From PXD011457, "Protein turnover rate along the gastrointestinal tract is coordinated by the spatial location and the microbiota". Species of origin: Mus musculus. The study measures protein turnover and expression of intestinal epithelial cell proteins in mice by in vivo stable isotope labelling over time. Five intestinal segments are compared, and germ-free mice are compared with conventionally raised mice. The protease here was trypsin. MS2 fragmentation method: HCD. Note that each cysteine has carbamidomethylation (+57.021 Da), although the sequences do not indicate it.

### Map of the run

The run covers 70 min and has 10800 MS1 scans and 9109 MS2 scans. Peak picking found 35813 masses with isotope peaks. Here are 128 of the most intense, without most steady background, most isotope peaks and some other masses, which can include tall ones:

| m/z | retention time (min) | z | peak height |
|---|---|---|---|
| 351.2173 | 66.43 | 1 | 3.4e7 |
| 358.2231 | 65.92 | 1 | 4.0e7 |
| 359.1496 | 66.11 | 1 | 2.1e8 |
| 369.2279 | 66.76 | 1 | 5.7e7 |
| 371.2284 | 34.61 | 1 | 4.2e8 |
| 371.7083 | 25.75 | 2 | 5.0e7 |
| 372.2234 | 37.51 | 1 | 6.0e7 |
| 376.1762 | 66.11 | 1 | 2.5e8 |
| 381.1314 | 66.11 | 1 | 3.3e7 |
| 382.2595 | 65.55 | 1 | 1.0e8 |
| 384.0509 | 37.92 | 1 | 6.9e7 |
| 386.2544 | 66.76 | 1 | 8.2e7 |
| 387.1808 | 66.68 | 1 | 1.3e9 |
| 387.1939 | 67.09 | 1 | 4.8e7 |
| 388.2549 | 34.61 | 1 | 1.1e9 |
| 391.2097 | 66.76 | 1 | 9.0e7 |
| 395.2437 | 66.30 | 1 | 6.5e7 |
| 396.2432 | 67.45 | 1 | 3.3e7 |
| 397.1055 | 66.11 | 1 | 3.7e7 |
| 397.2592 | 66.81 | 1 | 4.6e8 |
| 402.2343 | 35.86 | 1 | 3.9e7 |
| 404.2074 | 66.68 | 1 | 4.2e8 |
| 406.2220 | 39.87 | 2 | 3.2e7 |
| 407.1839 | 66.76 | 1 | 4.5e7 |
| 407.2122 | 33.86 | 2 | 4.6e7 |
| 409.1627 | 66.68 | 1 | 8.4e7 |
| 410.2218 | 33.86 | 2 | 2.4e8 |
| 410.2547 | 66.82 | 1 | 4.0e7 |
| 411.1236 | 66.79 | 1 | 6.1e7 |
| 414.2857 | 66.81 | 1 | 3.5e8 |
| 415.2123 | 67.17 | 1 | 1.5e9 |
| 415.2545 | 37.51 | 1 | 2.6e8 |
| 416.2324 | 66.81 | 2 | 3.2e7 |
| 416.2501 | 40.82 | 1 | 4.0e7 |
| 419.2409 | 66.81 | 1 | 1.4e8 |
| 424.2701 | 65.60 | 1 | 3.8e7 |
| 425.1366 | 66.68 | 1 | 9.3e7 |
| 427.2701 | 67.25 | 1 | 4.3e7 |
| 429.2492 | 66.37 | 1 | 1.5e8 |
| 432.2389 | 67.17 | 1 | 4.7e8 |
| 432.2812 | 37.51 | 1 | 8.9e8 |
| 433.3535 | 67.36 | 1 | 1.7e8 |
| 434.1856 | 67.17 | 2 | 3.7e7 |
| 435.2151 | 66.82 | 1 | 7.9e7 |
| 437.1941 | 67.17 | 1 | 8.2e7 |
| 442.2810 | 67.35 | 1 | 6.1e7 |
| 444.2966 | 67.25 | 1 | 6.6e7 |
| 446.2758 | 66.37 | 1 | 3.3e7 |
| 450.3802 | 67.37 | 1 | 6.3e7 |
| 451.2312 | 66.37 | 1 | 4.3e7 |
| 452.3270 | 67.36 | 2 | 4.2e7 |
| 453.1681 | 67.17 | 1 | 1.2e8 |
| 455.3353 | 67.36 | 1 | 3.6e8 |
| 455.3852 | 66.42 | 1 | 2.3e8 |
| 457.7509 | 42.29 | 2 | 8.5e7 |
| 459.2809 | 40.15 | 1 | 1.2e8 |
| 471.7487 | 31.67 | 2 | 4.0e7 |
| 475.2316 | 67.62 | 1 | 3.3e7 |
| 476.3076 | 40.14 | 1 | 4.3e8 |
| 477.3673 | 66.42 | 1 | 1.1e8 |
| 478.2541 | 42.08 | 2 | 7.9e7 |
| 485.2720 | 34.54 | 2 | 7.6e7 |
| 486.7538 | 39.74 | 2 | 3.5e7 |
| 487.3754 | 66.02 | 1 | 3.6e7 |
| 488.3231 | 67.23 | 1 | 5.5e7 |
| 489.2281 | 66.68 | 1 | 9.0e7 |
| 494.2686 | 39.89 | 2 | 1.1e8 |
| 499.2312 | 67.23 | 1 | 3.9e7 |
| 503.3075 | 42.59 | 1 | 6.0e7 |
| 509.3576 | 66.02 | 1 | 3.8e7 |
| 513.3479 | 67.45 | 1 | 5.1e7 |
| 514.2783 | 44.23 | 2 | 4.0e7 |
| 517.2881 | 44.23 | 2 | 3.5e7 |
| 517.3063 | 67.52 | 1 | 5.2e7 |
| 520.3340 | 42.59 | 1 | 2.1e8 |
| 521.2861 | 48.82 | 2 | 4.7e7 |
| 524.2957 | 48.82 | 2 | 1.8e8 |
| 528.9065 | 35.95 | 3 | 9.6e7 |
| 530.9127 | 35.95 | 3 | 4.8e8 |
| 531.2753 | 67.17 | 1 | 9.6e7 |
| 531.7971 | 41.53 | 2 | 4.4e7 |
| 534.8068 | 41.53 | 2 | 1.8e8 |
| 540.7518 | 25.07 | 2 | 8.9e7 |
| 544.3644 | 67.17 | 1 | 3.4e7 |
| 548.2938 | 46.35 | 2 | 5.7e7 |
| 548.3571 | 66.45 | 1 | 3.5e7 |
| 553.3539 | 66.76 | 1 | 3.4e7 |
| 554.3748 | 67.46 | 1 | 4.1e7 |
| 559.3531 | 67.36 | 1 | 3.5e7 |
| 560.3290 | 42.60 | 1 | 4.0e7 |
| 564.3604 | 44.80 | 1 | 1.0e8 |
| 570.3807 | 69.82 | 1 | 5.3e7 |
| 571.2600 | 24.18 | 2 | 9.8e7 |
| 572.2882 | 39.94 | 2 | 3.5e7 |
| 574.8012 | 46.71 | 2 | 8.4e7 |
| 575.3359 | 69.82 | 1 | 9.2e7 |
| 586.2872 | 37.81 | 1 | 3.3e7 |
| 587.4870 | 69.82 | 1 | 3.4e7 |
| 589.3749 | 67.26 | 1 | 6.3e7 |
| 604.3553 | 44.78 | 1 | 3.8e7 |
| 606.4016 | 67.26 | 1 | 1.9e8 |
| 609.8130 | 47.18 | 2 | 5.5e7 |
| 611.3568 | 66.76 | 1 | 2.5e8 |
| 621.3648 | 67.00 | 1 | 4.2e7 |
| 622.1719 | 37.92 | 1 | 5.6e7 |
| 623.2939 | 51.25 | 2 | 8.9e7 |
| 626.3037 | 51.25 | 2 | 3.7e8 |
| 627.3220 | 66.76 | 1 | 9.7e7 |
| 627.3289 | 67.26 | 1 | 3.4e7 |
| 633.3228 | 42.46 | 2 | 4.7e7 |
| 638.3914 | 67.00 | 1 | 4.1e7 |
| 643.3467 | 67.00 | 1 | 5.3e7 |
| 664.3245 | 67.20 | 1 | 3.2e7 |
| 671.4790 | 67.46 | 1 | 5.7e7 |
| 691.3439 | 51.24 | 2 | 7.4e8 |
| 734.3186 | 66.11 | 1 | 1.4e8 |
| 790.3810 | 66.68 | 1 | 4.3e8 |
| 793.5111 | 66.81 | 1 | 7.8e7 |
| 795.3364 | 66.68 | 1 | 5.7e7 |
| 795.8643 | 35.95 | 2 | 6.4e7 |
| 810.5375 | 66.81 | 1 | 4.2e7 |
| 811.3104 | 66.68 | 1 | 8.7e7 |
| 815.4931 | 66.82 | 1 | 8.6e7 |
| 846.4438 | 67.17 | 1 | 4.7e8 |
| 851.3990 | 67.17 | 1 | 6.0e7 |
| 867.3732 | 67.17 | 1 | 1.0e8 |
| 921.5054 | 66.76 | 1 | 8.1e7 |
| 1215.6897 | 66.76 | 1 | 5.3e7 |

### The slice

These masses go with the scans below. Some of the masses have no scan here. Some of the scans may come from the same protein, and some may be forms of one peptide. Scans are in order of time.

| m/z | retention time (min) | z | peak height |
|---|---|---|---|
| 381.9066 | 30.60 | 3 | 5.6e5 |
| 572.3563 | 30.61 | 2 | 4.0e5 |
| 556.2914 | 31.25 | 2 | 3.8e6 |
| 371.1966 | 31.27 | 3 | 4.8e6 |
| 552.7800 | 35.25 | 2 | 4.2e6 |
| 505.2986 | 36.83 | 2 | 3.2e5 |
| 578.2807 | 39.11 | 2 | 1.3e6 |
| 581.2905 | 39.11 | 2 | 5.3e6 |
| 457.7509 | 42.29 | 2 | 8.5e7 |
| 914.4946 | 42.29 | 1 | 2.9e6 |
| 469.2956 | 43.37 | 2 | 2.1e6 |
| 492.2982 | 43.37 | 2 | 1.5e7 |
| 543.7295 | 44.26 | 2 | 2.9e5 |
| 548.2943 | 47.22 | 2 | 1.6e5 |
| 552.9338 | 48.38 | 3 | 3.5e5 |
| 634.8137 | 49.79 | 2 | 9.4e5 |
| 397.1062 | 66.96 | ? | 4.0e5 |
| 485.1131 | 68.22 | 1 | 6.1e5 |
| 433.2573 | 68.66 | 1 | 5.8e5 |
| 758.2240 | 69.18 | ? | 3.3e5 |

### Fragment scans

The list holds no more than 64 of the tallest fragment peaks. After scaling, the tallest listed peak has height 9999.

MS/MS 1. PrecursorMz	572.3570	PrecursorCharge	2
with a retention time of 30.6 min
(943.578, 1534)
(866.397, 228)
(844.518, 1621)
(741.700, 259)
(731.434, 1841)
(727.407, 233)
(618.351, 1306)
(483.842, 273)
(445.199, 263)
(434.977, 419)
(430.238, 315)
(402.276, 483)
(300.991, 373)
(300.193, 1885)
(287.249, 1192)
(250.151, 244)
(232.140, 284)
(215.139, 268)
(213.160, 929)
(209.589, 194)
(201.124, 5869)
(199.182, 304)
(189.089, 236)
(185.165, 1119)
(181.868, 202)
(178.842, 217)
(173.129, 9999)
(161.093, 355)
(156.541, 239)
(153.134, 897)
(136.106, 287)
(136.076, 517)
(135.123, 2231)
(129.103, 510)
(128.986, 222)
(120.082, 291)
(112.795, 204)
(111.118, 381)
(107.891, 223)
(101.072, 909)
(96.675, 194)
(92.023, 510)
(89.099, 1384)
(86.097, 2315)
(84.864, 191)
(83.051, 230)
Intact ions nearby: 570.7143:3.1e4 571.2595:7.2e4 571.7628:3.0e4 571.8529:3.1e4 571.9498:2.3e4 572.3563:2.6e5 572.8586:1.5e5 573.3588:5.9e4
Fragment ions:
153.134  y(1)
287.249  y(2)
402.276  y(3)
618.351  y(5)
731.434  y(6)
844.518  y(7)
201.124  b(2)
300.193  b(3)
135.123  y(1)-H2O
136.106  y(1)-NH3
173.129  a(2)
185.165  int VL-CO
213.160  int VL
215.139  int LT
250.151  int DK[+6.0201]
86.097  Imm-L/I
Putative peptide: TVVLLTDDK[+6.0201]K[+6.0201]
Estimated confidence: very high
Protein: Mucin-2 (Muc2, Q80Z19)

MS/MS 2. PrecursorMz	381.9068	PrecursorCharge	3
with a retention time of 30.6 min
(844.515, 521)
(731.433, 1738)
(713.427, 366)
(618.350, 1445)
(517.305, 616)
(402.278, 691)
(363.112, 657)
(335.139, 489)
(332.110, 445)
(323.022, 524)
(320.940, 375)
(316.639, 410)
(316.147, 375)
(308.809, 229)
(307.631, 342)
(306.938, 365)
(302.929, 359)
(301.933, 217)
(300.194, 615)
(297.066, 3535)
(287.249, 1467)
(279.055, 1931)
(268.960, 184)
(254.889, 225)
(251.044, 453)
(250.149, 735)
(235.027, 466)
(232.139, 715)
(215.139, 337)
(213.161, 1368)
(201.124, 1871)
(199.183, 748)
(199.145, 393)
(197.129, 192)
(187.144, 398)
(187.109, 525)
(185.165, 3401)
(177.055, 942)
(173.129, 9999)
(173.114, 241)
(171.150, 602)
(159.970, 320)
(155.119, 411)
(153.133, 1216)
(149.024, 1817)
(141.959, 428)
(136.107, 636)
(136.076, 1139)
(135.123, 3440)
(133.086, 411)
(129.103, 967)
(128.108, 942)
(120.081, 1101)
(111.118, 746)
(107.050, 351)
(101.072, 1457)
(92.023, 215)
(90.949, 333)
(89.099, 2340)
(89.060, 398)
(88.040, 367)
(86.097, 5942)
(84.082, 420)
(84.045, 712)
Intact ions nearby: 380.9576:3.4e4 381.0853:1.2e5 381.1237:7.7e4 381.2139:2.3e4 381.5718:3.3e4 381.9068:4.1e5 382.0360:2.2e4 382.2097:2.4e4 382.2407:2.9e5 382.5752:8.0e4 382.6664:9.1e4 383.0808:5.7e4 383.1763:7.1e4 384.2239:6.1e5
Same neutral mass as scan 1, in a different charge state and at about the same time. Shared peaks include that scan's b(2), b(3), y(1), y(2), y(3), y(5), y(6) and y(7).
Fragment ions:
153.133  y(1)
287.249  y(2)
402.278  y(3)
517.305  y(4)
618.350  y(5)
731.433  y(6)
844.515  y(7)
201.124  b(2)
300.194  b(3)
135.123  y(1)-H2O
136.107  y(1)-NH3
250.149  y(4)-H2O++
713.427  y(6)-H2O
173.129  a(2)
171.150  int VV-CO
185.165  int VL-CO
187.144  int LT-CO
197.129  int LT-H2O
199.145  int VV
213.161  int VL
215.139  int LT
332.110  int TDD
86.097  Imm-L/I
88.040  Imm-D
Putative peptide: TVVLLTDDK[+6.0201]K[+6.0201]
Estimated confidence: very high
Protein: Mucin-2 (Muc2, Q80Z19)

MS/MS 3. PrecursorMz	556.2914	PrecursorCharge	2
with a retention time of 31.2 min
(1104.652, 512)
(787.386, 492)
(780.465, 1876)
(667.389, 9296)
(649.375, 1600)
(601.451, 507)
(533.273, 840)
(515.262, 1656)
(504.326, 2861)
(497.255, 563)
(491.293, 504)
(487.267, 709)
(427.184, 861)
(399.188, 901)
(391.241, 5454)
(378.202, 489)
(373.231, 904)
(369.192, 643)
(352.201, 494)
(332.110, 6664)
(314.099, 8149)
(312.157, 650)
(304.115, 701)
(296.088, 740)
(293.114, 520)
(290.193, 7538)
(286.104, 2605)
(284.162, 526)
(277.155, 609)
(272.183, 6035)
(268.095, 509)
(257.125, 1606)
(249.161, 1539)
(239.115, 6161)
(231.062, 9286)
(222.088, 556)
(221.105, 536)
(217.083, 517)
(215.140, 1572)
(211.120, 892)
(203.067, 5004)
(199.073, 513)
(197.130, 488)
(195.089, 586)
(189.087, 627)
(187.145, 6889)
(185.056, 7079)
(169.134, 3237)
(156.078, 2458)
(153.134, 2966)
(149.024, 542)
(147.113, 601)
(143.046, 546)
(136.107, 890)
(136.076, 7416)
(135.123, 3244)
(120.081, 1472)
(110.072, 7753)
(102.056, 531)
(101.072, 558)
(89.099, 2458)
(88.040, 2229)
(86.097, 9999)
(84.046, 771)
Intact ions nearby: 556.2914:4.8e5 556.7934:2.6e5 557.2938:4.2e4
Fragment ions:
153.134  y(1)
290.193  y(2)
391.241  y(3)
504.326  y(4)
667.389  y(5)
231.062  b(2)
332.110  b(3)
135.123  y(1)-H2O
136.107  y(1)-NH3
272.183  y(2)-H2O
373.231  y(3)-H2O
649.375  y(5)-H2O
314.099  b(3)-H2O
427.184  b(4)-H2O
88.040  a(1)
203.067  a(2)
304.115  a(3)
187.145  int TI-CO
189.087  int DT-CO
197.130  int TI-H2O
199.073  int DT-H2O
211.120  int TH-CO
215.140  int TI
217.083  int DT
221.105  int TH-H2O
239.115  int TH
249.161  int IY-CO
277.155  int IY
352.201  int LTH
378.202  int TIY
515.262  int YLTH
86.097  Imm-L/I
110.072  Imm-H
136.076  Imm-Y
Putative peptide: DDTIYLTHK[+6.0201]
Estimated confidence: very high
Protein: Mucin-2 (Muc2, Q80Z19)

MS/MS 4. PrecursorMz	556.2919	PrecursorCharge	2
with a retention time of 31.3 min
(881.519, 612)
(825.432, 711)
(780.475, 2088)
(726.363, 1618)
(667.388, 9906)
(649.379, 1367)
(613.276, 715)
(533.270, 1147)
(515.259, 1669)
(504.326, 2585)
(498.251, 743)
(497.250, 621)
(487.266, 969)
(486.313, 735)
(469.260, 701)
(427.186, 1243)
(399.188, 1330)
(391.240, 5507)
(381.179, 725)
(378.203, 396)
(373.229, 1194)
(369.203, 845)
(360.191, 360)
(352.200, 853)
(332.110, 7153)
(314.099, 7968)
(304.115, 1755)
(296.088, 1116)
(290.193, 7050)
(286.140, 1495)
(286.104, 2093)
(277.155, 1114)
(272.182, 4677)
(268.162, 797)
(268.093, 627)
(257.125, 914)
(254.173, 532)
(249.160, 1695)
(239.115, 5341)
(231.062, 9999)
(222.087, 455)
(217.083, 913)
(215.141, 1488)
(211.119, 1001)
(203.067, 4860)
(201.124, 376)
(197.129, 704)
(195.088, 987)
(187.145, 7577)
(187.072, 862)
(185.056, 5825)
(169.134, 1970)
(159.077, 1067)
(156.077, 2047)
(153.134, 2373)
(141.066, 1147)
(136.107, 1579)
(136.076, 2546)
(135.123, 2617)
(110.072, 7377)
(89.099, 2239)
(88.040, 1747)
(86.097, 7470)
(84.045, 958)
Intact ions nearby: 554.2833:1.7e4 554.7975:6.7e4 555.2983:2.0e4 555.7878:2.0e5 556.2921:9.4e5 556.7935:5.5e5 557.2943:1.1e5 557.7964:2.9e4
Same precursor as scan 3 and at about the same time. Recurring here: scan 3's b(2), b(3), y(1), y(2), y(3), y(4) and y(5).
Fragment ions:
153.134  y(1)
290.193  y(2)
391.240  y(3)
504.326  y(4)
667.388  y(5)
780.475  y(6)
881.519  y(7)
231.062  b(2)
332.110  b(3)
135.123  y(1)-H2O
136.107  y(1)-NH3
272.182  y(2)-H2O
373.229  y(3)-H2O
486.313  y(4)-H2O
649.379  y(5)-H2O
314.099  b(3)-H2O
427.186  b(4)-H2O
88.040  a(1)
203.067  a(2)
304.115  a(3)
187.145  int TI-CO
197.129  int TI-H2O
211.119  int TH-CO
215.141  int TI
217.083  int DT
239.115  int TH
249.160  int IY-CO
277.155  int IY
352.200  int LTH
360.191  int TIY-H2O
378.203  int TIY
515.259  int YLTH
86.097  Imm-L/I
110.072  Imm-H
136.076  Imm-Y
Putative peptide: DDTIYLTHK[+6.0201]
Estimated confidence: very high
Protein: Mucin-2 (Muc2, Q80Z19)

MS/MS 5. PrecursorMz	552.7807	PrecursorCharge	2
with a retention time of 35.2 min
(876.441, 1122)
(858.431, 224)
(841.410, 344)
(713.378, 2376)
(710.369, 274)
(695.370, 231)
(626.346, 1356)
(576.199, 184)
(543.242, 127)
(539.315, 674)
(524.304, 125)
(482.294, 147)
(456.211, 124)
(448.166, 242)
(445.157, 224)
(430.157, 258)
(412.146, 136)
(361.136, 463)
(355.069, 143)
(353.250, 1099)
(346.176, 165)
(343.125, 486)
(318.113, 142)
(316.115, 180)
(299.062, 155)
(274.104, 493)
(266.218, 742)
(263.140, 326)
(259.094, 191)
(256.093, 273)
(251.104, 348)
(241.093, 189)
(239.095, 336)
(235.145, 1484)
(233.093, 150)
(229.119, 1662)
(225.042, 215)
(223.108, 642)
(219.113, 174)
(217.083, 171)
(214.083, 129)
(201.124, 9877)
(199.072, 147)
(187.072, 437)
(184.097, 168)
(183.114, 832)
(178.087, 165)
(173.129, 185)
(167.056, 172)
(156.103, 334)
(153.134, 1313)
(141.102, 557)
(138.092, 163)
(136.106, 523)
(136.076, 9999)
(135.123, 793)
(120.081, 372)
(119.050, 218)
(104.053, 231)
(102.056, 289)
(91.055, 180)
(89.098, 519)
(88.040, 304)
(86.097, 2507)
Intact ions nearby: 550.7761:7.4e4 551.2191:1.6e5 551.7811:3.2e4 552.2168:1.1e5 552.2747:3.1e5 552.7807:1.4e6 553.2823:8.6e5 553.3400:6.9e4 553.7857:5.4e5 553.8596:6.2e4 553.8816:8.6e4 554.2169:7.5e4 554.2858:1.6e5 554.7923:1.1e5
Fragment ions:
153.134  y(1)
266.218  y(2)
353.250  y(3)
482.294  y(4)
539.315  y(5)
626.346  y(6)
713.378  y(7)
876.441  y(8)
229.119  b(2)
135.123  y(1)-H2O
136.106  y(1)-NH3
695.370  y(7)-H2O
858.431  y(8)-H2O
88.040  a(1)
201.124  a(2)
187.072  int GE
199.072  int ES-H2O
217.083  int ES
223.108  int YS-CO
233.093  int YS-H2O
251.104  int YS
256.093  int SGE-H2O
274.104  int SGE
361.136  int SSGE
86.097  Imm-L/I
102.056  Imm-E
136.076  Imm-Y
Putative peptide: DLYSSGESIK[+6.0201]
Estimated confidence: very high
Protein: Mucin-2 (Muc2, Q80Z19)

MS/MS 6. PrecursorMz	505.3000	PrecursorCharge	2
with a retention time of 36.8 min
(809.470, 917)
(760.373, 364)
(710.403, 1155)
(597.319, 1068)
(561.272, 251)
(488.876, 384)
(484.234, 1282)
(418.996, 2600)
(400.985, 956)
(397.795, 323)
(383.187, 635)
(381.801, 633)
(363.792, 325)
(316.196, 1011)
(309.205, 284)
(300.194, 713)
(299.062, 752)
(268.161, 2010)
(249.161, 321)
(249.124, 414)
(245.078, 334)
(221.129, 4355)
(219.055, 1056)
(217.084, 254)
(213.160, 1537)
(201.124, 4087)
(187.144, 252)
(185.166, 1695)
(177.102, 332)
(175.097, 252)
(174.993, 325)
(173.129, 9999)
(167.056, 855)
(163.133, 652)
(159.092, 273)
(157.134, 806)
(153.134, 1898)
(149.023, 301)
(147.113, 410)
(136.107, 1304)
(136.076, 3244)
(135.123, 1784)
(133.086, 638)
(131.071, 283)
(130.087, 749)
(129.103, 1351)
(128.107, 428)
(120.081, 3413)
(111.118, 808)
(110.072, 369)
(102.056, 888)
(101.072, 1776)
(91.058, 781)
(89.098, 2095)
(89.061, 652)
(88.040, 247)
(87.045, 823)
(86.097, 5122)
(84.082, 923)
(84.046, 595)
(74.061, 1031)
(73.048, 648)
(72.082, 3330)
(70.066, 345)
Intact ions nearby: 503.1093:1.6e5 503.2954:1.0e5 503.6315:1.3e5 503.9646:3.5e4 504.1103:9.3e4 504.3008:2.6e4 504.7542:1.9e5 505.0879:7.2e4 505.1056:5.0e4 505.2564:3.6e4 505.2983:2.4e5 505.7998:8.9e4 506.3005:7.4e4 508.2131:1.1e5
Relative to scan 2, this peptide measures about 134.11 Da lighter. Shared peaks include that scan's b(2), b(3) and y(1). Shifted by that mass: scan 2's y(3) to 268.161 (y(2) here), y(4) to 383.187 (y(3) here), y(5) to 484.234 (y(4) here), y(6) to 597.319 (y(5) here), y(7) to 710.403 (y(6) here).
Fragment ions:
153.134  y(1)
268.161  y(2)
383.187  y(3)
484.234  y(4)
597.319  y(5)
710.403  y(6)
809.470  y(7)
201.124  b(2)
300.194  b(3)
135.123  y(1)-H2O
136.107  y(1)-NH3
74.061  a(1)
173.129  a(2)
185.166  int VL-CO
213.160  int VL
217.084  int TD
72.082  Imm-V
86.097  Imm-L/I
88.040  Imm-D
Putative peptide: TVVLLTDDK[+6.0201]
Estimated confidence: very high
Protein: Mucin-2 (Muc2, Q80Z19)

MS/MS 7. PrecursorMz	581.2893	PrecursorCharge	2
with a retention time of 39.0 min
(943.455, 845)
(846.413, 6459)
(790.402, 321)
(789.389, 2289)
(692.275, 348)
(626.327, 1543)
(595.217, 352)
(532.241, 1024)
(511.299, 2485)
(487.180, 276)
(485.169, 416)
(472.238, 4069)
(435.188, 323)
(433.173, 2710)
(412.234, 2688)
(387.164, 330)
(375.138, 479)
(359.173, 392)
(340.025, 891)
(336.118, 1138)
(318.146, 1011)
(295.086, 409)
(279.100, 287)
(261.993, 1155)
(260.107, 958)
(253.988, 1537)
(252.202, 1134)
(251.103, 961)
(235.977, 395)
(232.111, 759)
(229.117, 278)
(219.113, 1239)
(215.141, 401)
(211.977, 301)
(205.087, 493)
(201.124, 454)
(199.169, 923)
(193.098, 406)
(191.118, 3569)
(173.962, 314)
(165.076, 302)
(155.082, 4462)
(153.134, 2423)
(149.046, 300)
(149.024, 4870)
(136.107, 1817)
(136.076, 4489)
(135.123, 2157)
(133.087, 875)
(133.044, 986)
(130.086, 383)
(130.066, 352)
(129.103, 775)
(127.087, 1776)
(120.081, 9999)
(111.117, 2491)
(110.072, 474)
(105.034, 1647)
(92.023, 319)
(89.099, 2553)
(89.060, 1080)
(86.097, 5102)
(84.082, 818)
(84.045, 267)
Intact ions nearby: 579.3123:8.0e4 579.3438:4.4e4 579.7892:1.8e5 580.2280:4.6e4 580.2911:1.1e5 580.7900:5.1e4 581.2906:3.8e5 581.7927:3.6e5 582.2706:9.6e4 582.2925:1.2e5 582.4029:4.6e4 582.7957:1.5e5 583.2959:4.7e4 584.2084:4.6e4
Fragment ions:
153.134  y(1)
252.202  y(2)
412.234  y(3)
511.299  y(4)
626.327  y(5)
789.389  y(6)
846.413  y(7)
943.455  y(8)
472.238  y(8)++
219.113  b(2)
135.123  y(1)-H2O
136.107  y(1)-NH3
191.118  a(2)
127.087  int PG-CO
155.082  int PG
232.111  int VC-CO
251.103  int YD-CO
260.107  int VC
279.100  int YD
318.146  int PGY
336.118  int GYD
359.173  int VCV
433.173  int PGYD
435.188  int GYDV
532.241  int PGYDV
692.275  int PGYDVC
120.081  Imm-F
133.044  Imm-C(cam)
136.076  Imm-Y
Putative peptide: FAPGYDVCVK[+6.0201]
Estimated confidence: very high
Protein: Mucin-2 (Muc2, Q80Z19)

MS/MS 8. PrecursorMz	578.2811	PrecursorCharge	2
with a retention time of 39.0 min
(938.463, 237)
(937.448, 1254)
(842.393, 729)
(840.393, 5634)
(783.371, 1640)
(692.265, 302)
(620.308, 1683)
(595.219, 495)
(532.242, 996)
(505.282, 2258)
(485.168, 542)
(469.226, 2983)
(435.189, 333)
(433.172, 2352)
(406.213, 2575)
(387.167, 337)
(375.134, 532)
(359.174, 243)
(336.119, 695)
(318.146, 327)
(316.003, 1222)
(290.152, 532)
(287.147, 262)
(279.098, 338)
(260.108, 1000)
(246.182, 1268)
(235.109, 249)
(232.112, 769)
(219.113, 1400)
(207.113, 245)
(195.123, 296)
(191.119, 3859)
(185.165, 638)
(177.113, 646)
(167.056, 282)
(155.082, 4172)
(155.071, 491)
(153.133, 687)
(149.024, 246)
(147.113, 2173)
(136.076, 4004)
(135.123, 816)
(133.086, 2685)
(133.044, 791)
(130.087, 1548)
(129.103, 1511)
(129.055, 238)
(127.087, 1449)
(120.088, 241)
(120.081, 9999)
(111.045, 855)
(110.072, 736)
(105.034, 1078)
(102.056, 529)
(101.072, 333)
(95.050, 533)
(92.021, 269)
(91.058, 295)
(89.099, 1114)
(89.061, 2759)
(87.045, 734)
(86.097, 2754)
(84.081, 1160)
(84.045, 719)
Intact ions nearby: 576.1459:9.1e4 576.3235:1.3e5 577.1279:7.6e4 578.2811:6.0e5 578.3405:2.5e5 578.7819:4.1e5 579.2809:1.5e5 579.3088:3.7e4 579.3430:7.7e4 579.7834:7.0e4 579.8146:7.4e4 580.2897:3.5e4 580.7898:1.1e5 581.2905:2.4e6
Relative to scan 7, the neutral mass is about 6.02 Da lighter. Recurring here: scan 7's b(2). Moved by the same mass: that scan's y(1) to 147.113, y(2) to 246.182, y(3) to 406.213, y(4) to 505.282, y(5) to 620.308.
Fragment ions:
147.113  y(1)
246.182  y(2)
406.213  y(3)
505.282  y(4)
620.308  y(5)
783.371  y(6)
840.393  y(7)
937.448  y(8)
469.226  y(8)++
219.113  b(2)
129.103  y(1)-H2O
130.087  y(1)-NH3
191.119  a(2)
127.087  int PG-CO
155.082  int PG
232.112  int VC-CO
260.108  int VC
279.098  int YD
318.146  int PGY
336.119  int GYD
359.174  int VCV
375.134  int DVC
433.172  int PGYD
435.189  int GYDV
532.242  int PGYDV
84.081  Imm-K-NH3
120.081  Imm-F
133.044  Imm-C(cam)
136.076  Imm-Y
Putative peptide: FAPGYDVCVK
Estimated confidence: very high
Protein: Mucin-2 (Muc2, Q80Z19)

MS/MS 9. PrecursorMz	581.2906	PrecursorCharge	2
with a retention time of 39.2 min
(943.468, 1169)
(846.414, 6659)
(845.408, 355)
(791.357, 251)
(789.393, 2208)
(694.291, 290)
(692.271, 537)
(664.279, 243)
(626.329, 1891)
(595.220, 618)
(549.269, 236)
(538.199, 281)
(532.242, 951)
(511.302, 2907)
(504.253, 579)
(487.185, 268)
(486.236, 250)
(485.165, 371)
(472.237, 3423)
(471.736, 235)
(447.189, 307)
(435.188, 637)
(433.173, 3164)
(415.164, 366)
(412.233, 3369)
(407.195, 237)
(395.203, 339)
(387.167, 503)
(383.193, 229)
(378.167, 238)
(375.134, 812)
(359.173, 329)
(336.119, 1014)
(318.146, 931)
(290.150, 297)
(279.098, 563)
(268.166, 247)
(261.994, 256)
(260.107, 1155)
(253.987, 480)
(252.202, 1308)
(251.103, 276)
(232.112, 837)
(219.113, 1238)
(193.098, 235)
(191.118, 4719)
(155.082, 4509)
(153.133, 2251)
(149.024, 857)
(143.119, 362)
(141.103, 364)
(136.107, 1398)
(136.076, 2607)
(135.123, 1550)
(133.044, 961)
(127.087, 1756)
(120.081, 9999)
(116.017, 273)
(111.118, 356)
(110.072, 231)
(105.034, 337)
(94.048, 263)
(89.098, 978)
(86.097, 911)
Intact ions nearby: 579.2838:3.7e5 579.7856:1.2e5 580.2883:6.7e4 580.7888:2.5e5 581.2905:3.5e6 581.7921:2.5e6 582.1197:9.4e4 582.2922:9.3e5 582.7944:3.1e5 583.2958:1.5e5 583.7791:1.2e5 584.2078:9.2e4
The same precursor as scan 7 and at about the same time. Recurring here: that scan's y(2), y(3), y(4), y(5), y(6), y(7), y(8) and y(8)++.
Fragment ions:
153.133  y(1)
252.202  y(2)
412.233  y(3)
511.302  y(4)
626.329  y(5)
789.393  y(6)
395.203  y(6)++
846.414  y(7)
943.468  y(8)
472.237  y(8)++
219.113  b(2)
135.123  y(1)-H2O
136.107  y(1)-NH3
191.118  a(2)
127.087  int PG-CO
155.082  int PG
232.112  int VC-CO
251.103  int YD-CO
260.107  int VC
279.098  int YD
318.146  int PGY
336.119  int GYD
375.134  int DVC
378.167  int YDV
433.173  int PGYD
435.188  int GYDV
532.242  int PGYDV
538.199  int YDVC
692.271  int PGYDVC
120.081  Imm-F
133.044  Imm-C(cam)
136.076  Imm-Y
Putative peptide: FAPGYDVCVK[+6.0201]
Estimated confidence: very high
Protein: Mucin-2 (Muc2, Q80Z19)

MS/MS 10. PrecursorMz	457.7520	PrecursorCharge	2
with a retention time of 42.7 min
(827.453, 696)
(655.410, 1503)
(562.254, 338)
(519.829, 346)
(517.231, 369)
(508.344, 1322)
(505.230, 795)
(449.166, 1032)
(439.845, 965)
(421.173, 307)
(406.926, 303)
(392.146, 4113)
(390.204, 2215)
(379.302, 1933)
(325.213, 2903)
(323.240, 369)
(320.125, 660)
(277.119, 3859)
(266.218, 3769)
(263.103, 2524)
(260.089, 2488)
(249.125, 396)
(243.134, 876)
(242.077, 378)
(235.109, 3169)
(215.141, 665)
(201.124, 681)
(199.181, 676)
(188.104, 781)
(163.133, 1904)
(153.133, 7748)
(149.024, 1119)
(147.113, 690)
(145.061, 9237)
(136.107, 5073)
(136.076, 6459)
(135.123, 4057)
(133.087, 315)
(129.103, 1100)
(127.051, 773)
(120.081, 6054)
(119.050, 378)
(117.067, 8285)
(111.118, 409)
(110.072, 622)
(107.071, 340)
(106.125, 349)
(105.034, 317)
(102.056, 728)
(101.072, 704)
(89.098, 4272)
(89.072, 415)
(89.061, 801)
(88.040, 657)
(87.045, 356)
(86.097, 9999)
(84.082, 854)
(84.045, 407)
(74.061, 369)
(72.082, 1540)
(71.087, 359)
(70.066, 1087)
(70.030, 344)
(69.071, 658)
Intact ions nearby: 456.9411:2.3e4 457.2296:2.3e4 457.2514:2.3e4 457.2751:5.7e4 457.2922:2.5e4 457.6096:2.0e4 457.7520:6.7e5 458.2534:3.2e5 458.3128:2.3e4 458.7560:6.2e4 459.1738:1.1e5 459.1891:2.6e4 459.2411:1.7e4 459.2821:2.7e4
Fragment ions:
153.133  y(1)
266.218  y(2)
379.302  y(3)
508.344  y(4)
655.410  y(5)
145.061  b(2)
260.089  b(3)
135.123  y(1)-H2O
136.107  y(1)-NH3
127.051  b(2)-H2O
242.077  b(3)-H2O
117.067  a(2)
215.141  int EL-CO
235.109  int DF-CO
243.134  int EL
249.125  int FE-CO
263.103  int DF
277.119  int FE
320.125  int GDF
390.204  int FEL
392.146  int DFE
449.166  int GDFE
505.230  int DFEL
84.045  Imm-E-H2O
86.097  Imm-L/I
88.040  Imm-D
102.056  Imm-E
120.081  Imm-F
Putative peptide: SGDFELIK[+6.0201]
Estimated confidence: very high
Protein: Mucin-2 (Muc2, Q80Z19)

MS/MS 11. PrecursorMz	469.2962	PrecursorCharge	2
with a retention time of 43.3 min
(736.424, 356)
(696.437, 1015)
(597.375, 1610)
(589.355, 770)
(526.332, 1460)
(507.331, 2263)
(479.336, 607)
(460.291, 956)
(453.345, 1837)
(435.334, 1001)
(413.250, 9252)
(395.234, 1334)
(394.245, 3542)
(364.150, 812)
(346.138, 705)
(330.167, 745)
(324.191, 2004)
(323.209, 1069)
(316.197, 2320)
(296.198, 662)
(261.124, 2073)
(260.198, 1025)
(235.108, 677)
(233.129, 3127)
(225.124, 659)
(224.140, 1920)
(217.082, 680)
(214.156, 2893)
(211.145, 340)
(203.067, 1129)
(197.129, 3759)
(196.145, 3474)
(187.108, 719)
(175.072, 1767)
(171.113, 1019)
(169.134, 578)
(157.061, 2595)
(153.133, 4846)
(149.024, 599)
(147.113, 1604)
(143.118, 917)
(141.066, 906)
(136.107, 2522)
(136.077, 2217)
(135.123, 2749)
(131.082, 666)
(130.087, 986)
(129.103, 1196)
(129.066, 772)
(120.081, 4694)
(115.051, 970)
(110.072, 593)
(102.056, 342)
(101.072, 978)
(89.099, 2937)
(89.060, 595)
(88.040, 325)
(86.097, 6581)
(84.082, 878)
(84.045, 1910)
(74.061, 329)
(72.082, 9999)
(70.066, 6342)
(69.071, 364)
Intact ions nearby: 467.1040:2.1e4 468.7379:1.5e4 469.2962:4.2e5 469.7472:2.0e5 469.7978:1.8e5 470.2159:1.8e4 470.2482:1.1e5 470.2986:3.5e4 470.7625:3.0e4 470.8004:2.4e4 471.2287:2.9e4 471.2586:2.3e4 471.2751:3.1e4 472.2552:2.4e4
Fragment ions:
153.133  y(1)
316.197  y(2)
413.250  y(3)
526.332  y(4)
597.375  y(5)
696.437  y(6)
135.123  y(1)-H2O
136.107  y(1)-NH3
224.140  b(2)-H2O
225.124  b(2)-NH3
323.209  b(3)-H2O
324.191  b(3)-NH3
394.245  b(4)-H2O
395.234  b(4)-NH3
507.331  b(5)-H2O
101.072  a(1)
214.156  a(2)
460.291  prec-H2O++
143.118  int VA-CO
171.113  int VA
211.145  int LP
233.129  int PY-CO
261.124  int PY
70.066  Imm-P
72.082  Imm-V
84.045  Imm-Q-NH3
86.097  Imm-L/I
136.077  Imm-Y
Putative peptide: QLVALPYK[+6.0201]
Estimated confidence: very high
Protein: Mucin-2 (Muc2, Q80Z19)

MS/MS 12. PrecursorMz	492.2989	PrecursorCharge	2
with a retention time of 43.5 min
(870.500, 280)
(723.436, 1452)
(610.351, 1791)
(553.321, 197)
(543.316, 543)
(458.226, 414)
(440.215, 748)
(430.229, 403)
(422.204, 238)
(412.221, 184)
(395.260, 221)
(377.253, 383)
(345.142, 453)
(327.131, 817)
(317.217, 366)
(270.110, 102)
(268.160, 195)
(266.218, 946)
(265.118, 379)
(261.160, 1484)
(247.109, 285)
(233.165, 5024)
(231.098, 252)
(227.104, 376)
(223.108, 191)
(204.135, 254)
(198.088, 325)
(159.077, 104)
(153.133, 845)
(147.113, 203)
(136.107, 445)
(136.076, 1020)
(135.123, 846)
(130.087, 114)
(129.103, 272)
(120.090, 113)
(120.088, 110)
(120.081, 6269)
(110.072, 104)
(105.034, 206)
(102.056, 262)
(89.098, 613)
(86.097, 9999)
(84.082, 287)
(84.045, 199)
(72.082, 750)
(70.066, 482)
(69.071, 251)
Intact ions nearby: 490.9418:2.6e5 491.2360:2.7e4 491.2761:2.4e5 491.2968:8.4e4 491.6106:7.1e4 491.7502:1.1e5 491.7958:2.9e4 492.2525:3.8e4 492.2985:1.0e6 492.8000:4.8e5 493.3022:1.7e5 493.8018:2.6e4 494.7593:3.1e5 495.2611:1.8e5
Fragment ions:
153.133  y(1)
266.218  y(2)
395.260  y(3)
610.351  y(6)
723.436  y(7)
870.500  y(8)
261.160  b(2)
135.123  y(1)-H2O
136.107  y(1)-NH3
377.253  y(3)-H2O
268.160  y(5)-H2O++
233.165  a(2)
159.077  int GT
231.098  int TE
345.142  int GGTE
84.045  Imm-E-H2O
86.097  Imm-L/I
102.056  Imm-E
120.081  Imm-F
Putative peptide: IFIGGTELK[+6.0201]
Estimated confidence: very high
Protein: Mucin-2 (Muc2, Q80Z19)

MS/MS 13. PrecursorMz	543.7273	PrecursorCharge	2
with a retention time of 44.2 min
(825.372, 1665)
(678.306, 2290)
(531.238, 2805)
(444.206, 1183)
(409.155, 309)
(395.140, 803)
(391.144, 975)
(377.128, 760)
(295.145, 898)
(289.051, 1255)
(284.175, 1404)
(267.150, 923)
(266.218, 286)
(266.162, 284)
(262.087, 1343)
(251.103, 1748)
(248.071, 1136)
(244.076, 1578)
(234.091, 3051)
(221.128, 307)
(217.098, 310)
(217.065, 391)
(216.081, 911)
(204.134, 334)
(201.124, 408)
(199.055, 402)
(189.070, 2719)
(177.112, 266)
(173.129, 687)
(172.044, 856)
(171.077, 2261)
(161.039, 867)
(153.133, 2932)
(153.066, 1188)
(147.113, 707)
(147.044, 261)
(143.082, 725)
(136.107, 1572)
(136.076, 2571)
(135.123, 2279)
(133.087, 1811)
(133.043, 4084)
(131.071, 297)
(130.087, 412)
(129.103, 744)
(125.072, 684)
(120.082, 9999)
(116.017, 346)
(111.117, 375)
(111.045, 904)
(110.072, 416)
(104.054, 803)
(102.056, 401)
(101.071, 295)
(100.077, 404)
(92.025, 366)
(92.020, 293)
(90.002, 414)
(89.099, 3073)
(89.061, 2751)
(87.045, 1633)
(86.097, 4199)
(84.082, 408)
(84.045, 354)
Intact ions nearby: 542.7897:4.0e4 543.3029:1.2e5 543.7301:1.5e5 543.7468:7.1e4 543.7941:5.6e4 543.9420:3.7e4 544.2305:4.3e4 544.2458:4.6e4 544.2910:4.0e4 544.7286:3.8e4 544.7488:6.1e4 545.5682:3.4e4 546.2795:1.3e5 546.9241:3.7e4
Fragment ions:
153.133  y(1)
284.175  y(2)
444.206  y(3)
531.238  y(4)
678.306  y(5)
825.372  y(6)
262.087  b(2)
409.155  b(3)
135.123  y(1)-H2O
136.107  y(1)-NH3
266.162  y(2)-H2O
267.150  y(2)-NH3
244.076  b(2)-H2O
391.144  b(3)-H2O
133.043  a(1)
234.091  a(2)
248.071  int SC
295.145  int FF
377.128  int FSC-H2O
395.140  int FSC
104.054  Imm-M
120.082  Imm-F
Putative peptide: CTFFSCMK[+6.0201]
Estimated confidence: high
Protein: Mucin-2 (Muc2, Q80Z19)

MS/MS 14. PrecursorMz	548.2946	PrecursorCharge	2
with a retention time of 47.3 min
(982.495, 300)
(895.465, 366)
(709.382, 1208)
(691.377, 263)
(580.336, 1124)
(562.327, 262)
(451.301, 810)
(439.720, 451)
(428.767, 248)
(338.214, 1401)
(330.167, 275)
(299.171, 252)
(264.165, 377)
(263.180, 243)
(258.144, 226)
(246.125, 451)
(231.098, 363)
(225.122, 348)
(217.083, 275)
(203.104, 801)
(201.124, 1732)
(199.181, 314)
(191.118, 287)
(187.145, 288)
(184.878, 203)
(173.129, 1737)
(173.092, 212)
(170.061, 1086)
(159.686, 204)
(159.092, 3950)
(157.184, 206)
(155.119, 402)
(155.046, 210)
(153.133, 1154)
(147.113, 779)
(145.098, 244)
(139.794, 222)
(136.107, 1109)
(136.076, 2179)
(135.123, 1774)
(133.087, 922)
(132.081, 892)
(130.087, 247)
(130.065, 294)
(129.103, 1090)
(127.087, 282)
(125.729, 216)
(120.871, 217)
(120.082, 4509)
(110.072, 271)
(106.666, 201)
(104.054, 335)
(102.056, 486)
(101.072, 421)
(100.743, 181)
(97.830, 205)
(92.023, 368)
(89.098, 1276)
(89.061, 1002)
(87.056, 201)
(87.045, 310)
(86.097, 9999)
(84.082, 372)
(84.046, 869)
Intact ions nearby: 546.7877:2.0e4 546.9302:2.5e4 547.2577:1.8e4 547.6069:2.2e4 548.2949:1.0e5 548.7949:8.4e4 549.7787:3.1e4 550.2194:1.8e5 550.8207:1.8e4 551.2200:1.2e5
Fragment ions:
153.133  y(1)
338.214  y(3)
451.301  y(4)
580.336  y(5)
709.382  y(6)
895.465  y(7)
982.495  y(8)
201.124  b(2)
135.123  y(1)-H2O
136.107  y(1)-NH3
263.180  y(2)-H2O
264.165  y(2)-NH3
562.327  y(5)-H2O
691.377  y(6)-H2O
439.720  y(7)-NH3++
173.129  a(2)
299.171  int LGQ
84.046  Imm-E-H2O
86.097  Imm-L/I
101.072  Imm-Q
102.056  Imm-E
159.092  Imm-W
Putative peptide: LSWEELGQK[+6.0201]
Estimated confidence: very high
Protein: Mucin-2 (Muc2, Q80Z19)

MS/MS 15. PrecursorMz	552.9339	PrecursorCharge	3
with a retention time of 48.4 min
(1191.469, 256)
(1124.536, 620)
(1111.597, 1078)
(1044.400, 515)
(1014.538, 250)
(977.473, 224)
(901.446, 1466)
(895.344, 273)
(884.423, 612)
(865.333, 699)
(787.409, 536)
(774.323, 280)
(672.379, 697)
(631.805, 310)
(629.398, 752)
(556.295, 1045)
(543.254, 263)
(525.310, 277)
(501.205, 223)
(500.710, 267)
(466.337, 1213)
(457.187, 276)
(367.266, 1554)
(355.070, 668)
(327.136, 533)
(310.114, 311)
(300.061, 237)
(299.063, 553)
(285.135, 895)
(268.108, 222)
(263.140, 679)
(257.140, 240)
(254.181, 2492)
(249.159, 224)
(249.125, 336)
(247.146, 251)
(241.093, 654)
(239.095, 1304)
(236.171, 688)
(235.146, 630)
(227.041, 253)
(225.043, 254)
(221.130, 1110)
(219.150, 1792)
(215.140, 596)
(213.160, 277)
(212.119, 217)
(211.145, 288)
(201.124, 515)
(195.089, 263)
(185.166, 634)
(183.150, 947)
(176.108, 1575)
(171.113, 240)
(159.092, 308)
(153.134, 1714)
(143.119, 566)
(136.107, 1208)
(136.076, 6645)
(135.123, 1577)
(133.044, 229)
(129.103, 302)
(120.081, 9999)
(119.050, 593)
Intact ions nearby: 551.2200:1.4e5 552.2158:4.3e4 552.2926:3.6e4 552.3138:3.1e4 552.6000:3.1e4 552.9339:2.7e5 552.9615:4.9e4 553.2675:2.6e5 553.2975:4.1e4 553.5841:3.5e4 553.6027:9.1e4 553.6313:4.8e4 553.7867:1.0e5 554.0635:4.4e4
Fragment ions:
153.134  y(1)
254.181  y(2)
367.266  y(3)
466.337  y(4)
629.398  y(5)
1124.536  y(9)
249.125  b(2)
865.333  b(7)
1191.469  b(9)
135.123  y(1)-H2O
136.107  y(1)-NH3
236.171  y(2)-H2O
221.130  a(2)
185.166  int VL-CO
195.089  int HG
213.160  int VL
215.140  int LT
235.146  int YV-CO
257.140  int FH-CO
263.140  int YV
285.135  int FH
310.114  int HGD
327.136  int YY
457.187  int FHGD
120.081  Imm-F
133.044  Imm-C(cam)
136.076  Imm-Y
Putative peptide: FTFHGDCYYVLTK[+6.0201]
Estimated confidence: very high
Protein: Mucin-2 (Muc2, Q80Z19)

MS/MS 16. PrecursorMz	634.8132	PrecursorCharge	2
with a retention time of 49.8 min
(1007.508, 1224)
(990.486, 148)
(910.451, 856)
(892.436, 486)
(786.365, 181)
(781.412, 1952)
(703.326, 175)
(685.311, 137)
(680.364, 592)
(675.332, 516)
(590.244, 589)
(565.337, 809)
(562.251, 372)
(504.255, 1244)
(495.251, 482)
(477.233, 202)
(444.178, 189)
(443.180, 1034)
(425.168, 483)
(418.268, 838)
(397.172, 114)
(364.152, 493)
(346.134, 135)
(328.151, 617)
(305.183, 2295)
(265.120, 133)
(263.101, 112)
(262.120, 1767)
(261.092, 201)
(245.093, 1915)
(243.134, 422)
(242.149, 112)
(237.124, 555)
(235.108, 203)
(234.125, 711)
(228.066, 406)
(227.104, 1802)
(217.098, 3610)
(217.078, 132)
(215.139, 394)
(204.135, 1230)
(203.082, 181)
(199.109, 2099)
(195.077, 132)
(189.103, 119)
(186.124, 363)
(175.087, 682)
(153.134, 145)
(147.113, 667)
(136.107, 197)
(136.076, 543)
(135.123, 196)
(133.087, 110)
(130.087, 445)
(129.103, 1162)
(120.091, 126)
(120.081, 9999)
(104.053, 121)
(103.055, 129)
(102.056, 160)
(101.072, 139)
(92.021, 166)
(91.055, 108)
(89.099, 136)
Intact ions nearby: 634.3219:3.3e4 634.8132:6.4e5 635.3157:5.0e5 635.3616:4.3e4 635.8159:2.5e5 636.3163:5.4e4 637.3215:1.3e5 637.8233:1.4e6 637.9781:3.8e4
Fragment ions:
147.113  y(1)
204.135  y(2)
305.183  y(3)
418.268  y(4)
565.337  y(5)
680.364  y(6)
781.412  y(7)
910.451  y(8)
1007.508  y(9)
504.255  y(9)++
262.120  b(2)
129.103  y(1)-H2O
130.087  y(1)-NH3
186.124  y(2)-H2O
990.486  y(9)-NH3
495.251  y(9)-H2O++
245.093  b(2)-NH3
234.125  a(2)
199.109  int PE-CO
215.139  int LT
227.104  int PE
328.151  int PET
364.152  int TDF
443.180  int PETD
477.233  int TDFL
590.244  int PETDF
102.056  Imm-E
120.081  Imm-F
Putative peptide: FNPETDFLTGK
Estimated confidence: very high
Protein: Aconitate hydratase, mitochondrial (Aco2, Q99KI0)

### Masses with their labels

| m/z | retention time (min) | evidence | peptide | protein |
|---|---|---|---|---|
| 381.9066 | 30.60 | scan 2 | TVVLLTDDK[+6.0201]K[+6.0201] | Muc2 |
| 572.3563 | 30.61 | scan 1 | TVVLLTDDK[+6.0201]K[+6.0201] | Muc2 |
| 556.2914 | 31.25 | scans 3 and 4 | DDTIYLTHK[+6.0201] | Muc2 |
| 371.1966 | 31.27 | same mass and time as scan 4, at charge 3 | DDTIYLTHK[+6.0201] | Muc2 |
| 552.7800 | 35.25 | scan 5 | DLYSSGESIK[+6.0201] | Muc2 |
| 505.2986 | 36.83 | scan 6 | TVVLLTDDK[+6.0201] | Muc2 |
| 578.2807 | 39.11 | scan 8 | FAPGYDVCVK | Muc2 |
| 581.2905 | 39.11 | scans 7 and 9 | FAPGYDVCVK[+6.0201] | Muc2 |
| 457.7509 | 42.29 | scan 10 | SGDFELIK[+6.0201] | Muc2 |
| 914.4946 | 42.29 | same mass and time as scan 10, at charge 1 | SGDFELIK[+6.0201] | Muc2 |
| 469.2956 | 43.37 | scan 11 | QLVALPYK[+6.0201] | Muc2 |
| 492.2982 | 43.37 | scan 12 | IFIGGTELK[+6.0201] | Muc2 |
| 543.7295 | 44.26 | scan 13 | CTFFSCMK[+6.0201] | Muc2 |
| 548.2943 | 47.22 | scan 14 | LSWEELGQK[+6.0201] | Muc2 |
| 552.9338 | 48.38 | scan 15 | FTFHGDCYYVLTK[+6.0201] | Muc2 |
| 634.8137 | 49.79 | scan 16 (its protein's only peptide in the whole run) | FNPETDFLTGK | Aco2 (rests on one peptide) |
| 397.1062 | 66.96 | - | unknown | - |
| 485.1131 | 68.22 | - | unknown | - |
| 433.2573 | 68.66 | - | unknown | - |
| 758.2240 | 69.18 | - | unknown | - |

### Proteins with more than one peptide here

- Scans 1, 2, 3, 4, 5, 6, 7, 8, 9, 10, 11, 12, 13, 14 and 15: 11 peptides of Mucin-2 (Muc2, Q80Z19). These scans cover residues 97-105, 405-417, 444-453, 825-834, 920-928, 1340-1348, 2892-2899, 3968-3975, 4200-4209 and 4416-4423 of its 4576 residues.